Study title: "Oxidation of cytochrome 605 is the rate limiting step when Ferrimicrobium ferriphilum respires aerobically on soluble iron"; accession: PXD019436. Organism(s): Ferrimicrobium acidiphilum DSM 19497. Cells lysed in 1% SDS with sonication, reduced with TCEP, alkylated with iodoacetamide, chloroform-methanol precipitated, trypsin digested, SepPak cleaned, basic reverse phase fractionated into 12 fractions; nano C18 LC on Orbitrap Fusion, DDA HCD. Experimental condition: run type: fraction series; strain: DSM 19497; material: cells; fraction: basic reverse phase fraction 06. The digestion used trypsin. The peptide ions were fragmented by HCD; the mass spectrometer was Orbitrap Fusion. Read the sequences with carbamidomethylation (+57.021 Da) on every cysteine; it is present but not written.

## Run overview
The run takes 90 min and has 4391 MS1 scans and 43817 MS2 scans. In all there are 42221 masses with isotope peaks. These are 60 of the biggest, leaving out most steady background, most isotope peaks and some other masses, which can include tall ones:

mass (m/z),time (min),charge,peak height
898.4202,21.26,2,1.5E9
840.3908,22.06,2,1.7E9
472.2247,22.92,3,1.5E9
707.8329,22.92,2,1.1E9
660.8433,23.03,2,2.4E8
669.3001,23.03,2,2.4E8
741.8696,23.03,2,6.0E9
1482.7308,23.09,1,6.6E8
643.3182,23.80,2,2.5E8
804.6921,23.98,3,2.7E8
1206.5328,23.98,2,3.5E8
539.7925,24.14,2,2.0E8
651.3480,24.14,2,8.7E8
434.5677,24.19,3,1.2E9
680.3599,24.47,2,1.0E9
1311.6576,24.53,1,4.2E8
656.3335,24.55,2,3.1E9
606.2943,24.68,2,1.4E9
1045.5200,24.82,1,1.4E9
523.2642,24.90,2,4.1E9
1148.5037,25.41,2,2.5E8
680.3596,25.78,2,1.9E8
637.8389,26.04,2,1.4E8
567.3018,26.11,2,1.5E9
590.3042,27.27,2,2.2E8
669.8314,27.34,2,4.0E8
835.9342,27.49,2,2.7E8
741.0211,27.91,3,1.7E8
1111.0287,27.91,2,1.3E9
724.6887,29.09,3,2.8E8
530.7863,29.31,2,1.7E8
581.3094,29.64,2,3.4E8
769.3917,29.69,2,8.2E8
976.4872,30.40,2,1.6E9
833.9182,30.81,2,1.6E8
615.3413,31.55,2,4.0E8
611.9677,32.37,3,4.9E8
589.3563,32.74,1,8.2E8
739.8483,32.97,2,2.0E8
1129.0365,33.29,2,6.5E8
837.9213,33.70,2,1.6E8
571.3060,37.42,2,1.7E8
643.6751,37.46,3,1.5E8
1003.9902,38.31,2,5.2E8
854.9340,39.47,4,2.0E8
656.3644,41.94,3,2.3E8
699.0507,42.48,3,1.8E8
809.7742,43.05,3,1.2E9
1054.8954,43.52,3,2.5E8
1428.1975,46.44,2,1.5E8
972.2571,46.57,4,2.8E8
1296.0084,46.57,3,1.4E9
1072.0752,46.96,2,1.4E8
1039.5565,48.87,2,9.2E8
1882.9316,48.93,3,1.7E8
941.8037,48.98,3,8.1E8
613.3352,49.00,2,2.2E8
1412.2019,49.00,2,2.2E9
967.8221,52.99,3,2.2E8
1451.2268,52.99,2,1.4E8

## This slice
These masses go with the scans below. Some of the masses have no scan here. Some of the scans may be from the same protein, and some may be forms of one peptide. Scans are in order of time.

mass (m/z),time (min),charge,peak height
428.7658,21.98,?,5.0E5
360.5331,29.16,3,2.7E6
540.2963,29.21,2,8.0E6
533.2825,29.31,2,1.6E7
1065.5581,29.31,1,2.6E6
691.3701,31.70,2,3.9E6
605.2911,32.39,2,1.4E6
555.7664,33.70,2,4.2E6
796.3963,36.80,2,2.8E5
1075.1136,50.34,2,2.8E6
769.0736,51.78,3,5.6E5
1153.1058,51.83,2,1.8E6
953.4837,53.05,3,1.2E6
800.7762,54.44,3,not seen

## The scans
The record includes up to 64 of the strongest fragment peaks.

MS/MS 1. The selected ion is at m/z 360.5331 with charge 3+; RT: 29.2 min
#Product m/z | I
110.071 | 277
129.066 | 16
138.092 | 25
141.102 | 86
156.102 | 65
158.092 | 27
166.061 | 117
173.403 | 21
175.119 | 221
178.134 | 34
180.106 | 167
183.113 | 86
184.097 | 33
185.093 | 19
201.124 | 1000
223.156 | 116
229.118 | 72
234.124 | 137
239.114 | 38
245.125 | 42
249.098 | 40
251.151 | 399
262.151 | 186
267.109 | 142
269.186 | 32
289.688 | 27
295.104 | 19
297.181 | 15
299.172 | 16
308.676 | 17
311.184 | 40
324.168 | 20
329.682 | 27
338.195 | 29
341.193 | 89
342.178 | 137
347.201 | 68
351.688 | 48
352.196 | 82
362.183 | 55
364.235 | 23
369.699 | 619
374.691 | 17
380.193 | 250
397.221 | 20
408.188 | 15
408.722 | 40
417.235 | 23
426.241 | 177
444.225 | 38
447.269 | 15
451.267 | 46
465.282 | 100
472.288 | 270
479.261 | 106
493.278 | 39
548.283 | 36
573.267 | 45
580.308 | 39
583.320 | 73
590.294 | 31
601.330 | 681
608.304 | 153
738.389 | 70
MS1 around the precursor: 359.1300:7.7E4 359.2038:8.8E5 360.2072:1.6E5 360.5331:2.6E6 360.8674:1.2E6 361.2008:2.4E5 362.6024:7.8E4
Assignment: DLLHEIPSR
Conf.: 99%
Other possibilities: -
Peak labels:
175.119  y1
262.151  y2
180.106  y3²⁺
472.288  y4
601.330  y5
738.389  y6
369.699  y6²⁺
426.241  y7²⁺
229.118  b2
479.261  b4
608.304  b5
158.092  y1-NH3
245.125  y2-NH3
341.193  y3-H2O
342.178  y3-NH3
583.320  y5-H2O
417.235  y7-H2O²⁺
590.294  b5-H2O
352.196  b6-H2O²⁺
201.124  a2
451.267  a4
580.308  a5
185.093  PS internal
223.156  LH-CO internal
239.114  HE-CO internal
249.098  HE-H2O internal
251.151  LH internal
267.109  HE internal
362.183  LHE-H2O internal
364.235  LLH internal
380.193  LHE internal
493.278  LLHE internal
110.071  H immonium

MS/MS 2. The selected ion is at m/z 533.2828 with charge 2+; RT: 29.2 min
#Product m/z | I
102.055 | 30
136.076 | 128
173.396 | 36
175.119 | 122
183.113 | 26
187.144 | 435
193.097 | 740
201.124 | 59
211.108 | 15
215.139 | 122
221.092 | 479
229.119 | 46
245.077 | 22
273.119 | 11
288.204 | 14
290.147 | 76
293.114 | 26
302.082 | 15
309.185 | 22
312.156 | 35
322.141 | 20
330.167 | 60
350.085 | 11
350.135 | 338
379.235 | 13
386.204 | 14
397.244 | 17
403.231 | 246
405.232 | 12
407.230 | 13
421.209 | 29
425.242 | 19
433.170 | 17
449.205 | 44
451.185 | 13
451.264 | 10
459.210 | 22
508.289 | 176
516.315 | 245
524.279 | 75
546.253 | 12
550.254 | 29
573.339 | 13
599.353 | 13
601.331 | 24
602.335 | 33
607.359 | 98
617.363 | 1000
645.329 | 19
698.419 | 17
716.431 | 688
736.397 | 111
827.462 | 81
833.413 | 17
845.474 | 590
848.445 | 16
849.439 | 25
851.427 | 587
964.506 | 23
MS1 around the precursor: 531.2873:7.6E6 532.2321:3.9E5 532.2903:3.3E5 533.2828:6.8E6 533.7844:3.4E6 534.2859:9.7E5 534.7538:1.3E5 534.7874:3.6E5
Assignment: GYEVTIIDR
Conf.: 99%
Other possibilities: -
Peak labels:
175.119  y1
290.147  y2
403.231  y3
516.315  y4
617.363  y5
309.185  y5²⁺
716.431  y6
845.474  y7
221.092  b2
350.135  b3
449.205  b4
550.254  b5
273.119  y2-NH3
386.204  y3-NH3
599.353  y5-H2O
698.419  y6-H2O
827.462  y7-H2O
645.329  b6-H2O
193.097  a2
322.141  a3
421.209  a4
524.279  parent-H2O²⁺
183.113  VT-H2O internal
201.124  VT internal
211.108  EV-H2O internal
229.119  EV internal
293.114  YE internal
102.055  E immonium
136.076  Y immonium
Probable second peptide in the scan: TLDEVGYLR (2+), giving b2 215.139, y2 288.204, b3 330.167, y3 451.264, b4 459.210, y4 508.289, y5 607.359, y6 736.397, y7 851.427, y8 964.506

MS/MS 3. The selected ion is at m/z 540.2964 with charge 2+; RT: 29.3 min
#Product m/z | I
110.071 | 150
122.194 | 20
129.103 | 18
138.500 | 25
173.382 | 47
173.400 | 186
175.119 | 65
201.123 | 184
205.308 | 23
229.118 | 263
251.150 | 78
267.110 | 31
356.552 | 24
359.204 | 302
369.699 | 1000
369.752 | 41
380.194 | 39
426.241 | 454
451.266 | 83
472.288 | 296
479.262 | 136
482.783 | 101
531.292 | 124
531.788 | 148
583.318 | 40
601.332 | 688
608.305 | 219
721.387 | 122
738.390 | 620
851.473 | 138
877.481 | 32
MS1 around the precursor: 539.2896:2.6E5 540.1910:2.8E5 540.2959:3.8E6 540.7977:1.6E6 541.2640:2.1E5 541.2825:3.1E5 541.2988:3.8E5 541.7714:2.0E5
The same neutral mass as scan 1, in a different charge state and at about the same time. Recurring here: that scan's b4, b5, y1, y4, y5, y6, y6²⁺ and y7²⁺.
Assignment: DLLHEIPSR
Conf.: 99%
Other possibilities: -
Peak labels:
175.119  y1
359.204  y3
472.288  y4
601.332  y5
738.390  y6
369.699  y6²⁺
851.473  y7
426.241  y7²⁺
482.783  y8²⁺
229.118  b2
479.262  b4
608.305  b5
721.387  b6
583.318  y5-H2O
201.123  a2
451.266  a4
531.292  parent-H2O²⁺
531.788  parent-NH3²⁺
251.150  LH internal
267.110  HE internal
380.194  LHE internal
110.071  H immonium

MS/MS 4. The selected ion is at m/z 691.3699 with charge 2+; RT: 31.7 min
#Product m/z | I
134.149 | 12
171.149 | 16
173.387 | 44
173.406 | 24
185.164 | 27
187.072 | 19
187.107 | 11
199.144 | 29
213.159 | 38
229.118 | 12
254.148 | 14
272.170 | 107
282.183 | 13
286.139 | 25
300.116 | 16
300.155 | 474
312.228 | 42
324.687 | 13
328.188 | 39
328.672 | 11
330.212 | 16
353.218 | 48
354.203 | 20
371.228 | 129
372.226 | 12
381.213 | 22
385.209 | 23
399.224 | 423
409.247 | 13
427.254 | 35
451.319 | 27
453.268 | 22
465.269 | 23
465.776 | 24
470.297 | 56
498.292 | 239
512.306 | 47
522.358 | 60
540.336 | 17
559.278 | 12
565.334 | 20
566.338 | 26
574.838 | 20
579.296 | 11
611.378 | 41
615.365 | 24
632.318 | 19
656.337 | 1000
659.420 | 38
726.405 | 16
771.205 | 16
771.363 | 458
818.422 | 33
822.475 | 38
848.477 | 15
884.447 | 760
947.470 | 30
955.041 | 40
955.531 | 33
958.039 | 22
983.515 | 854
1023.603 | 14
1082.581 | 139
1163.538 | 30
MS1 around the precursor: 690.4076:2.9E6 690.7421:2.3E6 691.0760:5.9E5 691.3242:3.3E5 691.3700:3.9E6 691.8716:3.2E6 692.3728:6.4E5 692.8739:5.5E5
Assignment: ADLVVIDPSAEPR
Conf.: 99%
Other possibilities: -
Peak labels:
272.170  y2
559.278  y5
656.337  y6
328.672  y6²⁺
771.363  y7
884.447  y8
983.515  y9
1082.581  y10
187.072  b2
300.155  b3
399.224  b4
498.292  b5
611.378  b6
726.405  b7
381.213  b4-H2O
371.228  a4
470.297  a5
171.149  VV-CO internal
185.164  LV-CO internal
199.144  VV internal
213.159  LV internal
229.118  DL internal
312.228  LVV internal
328.188  DLV internal
427.254  DLVV internal

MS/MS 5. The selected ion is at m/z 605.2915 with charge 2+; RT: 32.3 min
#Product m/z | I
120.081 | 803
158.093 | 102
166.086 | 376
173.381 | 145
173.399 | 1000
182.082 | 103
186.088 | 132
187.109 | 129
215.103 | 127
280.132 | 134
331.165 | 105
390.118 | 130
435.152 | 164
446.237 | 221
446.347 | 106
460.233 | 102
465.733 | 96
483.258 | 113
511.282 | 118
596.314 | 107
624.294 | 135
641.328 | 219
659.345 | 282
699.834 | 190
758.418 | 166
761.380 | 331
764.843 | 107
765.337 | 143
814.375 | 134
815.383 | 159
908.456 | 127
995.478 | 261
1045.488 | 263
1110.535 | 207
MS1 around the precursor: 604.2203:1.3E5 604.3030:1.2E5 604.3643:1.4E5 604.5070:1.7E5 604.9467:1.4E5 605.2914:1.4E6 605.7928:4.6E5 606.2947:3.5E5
Assignment: no peptide assigned

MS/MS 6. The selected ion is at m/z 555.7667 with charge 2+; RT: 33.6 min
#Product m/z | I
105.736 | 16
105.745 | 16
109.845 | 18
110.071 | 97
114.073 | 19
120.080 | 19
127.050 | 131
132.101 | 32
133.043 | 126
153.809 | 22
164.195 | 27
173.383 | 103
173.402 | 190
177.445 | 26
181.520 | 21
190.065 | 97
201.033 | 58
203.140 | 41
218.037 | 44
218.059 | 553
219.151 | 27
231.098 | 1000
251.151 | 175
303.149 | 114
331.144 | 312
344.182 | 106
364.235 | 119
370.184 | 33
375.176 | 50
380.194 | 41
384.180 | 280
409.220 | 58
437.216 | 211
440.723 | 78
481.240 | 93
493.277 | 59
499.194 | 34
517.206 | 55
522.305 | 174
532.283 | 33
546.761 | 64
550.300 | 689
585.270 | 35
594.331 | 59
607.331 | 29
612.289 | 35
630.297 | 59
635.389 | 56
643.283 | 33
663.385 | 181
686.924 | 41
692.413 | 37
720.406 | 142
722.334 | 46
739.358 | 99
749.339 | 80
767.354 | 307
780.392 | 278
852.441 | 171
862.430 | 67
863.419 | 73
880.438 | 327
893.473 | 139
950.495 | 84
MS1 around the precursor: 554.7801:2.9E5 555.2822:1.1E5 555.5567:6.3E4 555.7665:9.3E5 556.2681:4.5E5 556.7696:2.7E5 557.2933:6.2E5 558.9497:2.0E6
Assignment: CGLGEIHLPD
Conf.: 99%
Other possibilities: -
Peak labels:
231.098  y2
344.182  y3
481.240  y4
594.331  y5
780.392  y7
893.473  y8
950.495  y9
218.059  b2
331.144  b3
517.206  b5
630.297  b6
767.354  b7
384.180  b7²⁺
880.438  b8
440.723  b8²⁺
499.194  b5-H2O
612.289  b6-H2O
749.339  b7-H2O
375.176  b7-H2O²⁺
862.430  b8-H2O
133.043  a1
190.065  a2
303.149  a3
739.358  a7
852.441  a8
546.761  parent-H2O²⁺
251.151  IH internal
364.235  IHL internal
380.194  EIH internal
437.216  GEIH internal
493.277  EIHL internal
110.071  H immonium

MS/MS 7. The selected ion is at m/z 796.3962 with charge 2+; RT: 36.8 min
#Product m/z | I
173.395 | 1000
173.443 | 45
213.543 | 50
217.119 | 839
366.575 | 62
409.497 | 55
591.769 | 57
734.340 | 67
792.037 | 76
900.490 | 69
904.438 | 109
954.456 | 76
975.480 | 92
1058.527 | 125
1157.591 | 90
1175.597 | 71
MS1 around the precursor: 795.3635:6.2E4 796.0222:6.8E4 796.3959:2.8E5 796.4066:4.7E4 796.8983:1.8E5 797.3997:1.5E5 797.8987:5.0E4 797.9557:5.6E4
Assignment: ALAAYDELGATVAEPT
Conf.: 90%
Other possibilities: -
Peak labels:
217.119  y2
734.340  b7
904.438  b9
975.480  b10
1175.597  b12
1157.591  b12-H2O

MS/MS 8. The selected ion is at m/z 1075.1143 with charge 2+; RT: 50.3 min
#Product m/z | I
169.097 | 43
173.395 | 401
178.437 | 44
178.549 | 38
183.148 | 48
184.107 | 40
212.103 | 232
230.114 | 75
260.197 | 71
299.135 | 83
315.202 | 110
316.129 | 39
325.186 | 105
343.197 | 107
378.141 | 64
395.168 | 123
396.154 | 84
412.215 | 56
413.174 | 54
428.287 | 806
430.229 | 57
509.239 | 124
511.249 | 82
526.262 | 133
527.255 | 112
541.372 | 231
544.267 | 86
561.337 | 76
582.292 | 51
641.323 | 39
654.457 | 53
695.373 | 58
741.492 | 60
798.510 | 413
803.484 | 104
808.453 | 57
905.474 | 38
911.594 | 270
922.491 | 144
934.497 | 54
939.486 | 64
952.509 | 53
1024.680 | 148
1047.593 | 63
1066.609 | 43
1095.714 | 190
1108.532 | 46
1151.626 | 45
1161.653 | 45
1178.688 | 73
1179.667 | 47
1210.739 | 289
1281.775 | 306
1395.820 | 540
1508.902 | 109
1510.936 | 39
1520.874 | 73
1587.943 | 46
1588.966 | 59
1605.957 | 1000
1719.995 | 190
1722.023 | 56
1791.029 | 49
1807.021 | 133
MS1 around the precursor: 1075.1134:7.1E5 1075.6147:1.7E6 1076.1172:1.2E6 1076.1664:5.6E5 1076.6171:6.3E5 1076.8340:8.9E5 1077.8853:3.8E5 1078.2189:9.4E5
Assignment: no reliable match

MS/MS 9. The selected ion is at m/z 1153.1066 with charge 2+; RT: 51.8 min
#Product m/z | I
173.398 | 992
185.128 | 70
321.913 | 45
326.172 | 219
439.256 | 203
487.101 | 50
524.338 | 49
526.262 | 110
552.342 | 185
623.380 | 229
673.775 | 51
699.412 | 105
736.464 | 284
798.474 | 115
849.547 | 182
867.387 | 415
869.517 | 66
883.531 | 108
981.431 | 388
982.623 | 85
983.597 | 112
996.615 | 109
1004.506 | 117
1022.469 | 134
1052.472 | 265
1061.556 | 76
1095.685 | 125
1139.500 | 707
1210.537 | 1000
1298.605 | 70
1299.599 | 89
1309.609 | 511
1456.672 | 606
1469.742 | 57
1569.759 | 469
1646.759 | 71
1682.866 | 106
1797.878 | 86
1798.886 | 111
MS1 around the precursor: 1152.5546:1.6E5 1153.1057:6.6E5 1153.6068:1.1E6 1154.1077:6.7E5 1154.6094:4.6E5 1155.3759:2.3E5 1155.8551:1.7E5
Assignment: IALPLDILFVASANPEDYTSR
Conf.: 99%
Other possibilities: -
Peak labels:
526.262  y4
867.387  y7
981.431  y8
1052.472  y9
1139.500  y10
1210.537  y11
1309.609  y12
1456.672  y13
1569.759  y14
1797.878  y16
1004.506  y18²⁺
185.128  b2
623.380  b6
736.464  b7
849.547  b8
996.615  b9
1095.685  b10
326.172  PLD internal
439.256  LPLD internal
552.342  PLDIL internal
699.412  PLDILF internal
1798.886  y16 13C

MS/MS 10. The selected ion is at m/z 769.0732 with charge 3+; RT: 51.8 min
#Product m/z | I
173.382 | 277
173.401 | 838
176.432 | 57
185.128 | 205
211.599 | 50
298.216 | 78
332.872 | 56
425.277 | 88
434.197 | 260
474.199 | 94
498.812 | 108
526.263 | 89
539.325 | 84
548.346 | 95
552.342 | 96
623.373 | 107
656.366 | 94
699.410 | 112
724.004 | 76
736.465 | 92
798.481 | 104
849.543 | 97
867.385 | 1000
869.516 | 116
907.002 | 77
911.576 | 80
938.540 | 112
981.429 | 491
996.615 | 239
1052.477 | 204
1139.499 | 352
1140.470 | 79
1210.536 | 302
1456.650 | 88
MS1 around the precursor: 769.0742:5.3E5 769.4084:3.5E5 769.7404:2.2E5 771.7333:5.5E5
Same neutral mass as scan 9, in a different charge state and at about the same time. The peaks in common include scan 9's b8, b9, y4, y7, y8, y9, y10 and y11.
Assignment: IALPLDILFVASANPEDYTSR
Conf.: 99%
Other possibilities: -
Peak labels:
526.263  y4
867.385  y7
434.197  y7²⁺
981.429  y8
1052.477  y9
1139.499  y10
1210.536  y11
185.128  b2
298.216  b3
623.373  b6
736.465  b7
849.543  b8
996.615  b9
552.342  PLDIL internal
699.410  PLDILF internal

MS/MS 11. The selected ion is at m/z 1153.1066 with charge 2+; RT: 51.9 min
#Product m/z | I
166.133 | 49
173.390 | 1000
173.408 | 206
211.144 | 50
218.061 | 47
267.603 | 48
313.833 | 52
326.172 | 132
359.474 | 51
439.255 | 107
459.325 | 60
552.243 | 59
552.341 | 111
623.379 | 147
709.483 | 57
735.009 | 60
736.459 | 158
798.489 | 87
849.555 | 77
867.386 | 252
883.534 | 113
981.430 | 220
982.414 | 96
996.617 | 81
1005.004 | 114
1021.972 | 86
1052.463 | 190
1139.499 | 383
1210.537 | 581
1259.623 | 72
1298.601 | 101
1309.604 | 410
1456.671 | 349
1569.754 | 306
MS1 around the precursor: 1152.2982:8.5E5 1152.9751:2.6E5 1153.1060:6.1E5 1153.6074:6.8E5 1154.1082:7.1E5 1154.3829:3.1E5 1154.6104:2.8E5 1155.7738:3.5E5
Same precursor as scan 9 and at about the same time. Recurring here: scan 9's y7, y8, y9, y10, y11, y12, y13 and y14.
Assignment: IALPLDILFVASANPEDYTSR
Conf.: 90%
Other possibilities: -
Peak labels:
867.386  y7
981.430  y8
1052.463  y9
1139.499  y10
1210.537  y11
1309.604  y12
1456.671  y13
1569.754  y14
623.379  b6
736.459  b7
849.555  b8
996.617  b9
211.144  LP internal
326.172  PLD internal
439.255  LPLD internal
552.341  PLDIL internal

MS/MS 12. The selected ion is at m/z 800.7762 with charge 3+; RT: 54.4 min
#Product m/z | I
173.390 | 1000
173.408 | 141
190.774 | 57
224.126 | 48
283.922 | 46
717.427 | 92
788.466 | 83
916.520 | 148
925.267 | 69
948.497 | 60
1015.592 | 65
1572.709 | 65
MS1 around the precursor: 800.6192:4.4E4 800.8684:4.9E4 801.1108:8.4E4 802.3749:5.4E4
Assignment: EANSLFATLPIEVVQAATVTLGR
Conf.: 60%
Other possibilities: -
Peak labels:
717.427  y7
788.466  y8
916.520  y9
1015.592  y10

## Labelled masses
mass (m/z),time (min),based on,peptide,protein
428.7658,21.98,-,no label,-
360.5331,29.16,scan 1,DLLHEIPSR,paaG2
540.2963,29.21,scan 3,DLLHEIPSR,paaG2
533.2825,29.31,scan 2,GYEVTIIDR,dadA
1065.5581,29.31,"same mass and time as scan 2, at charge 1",GYEVTIIDR,dadA
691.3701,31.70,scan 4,ADLVVIDPSAEPR,pyrC
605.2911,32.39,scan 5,no label,-
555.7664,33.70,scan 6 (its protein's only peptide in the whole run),CGLGEIHLPD,fumC (rests on one peptide)
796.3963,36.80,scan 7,ALAAYDELGATVAEPT,dadA
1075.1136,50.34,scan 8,no label,-
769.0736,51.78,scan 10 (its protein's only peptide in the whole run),IALPLDILFVASANPEDYTSR,bchI1 (rests on one peptide)
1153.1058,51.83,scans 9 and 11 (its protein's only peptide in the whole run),IALPLDILFVASANPEDYTSR,bchI1 (rests on one peptide)
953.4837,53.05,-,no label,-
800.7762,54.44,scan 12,EANSLFATLPIEVVQAATVTLGR (uncertain),"pyrC, if the peptide is right"

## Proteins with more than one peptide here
- Scans 2 and 7: 2 peptides of D-amino acid dehydrogenase small subunit (dadA, A0A0D8FRL8). These scans cover residues 24-32 and 116-131 of its 431 residues.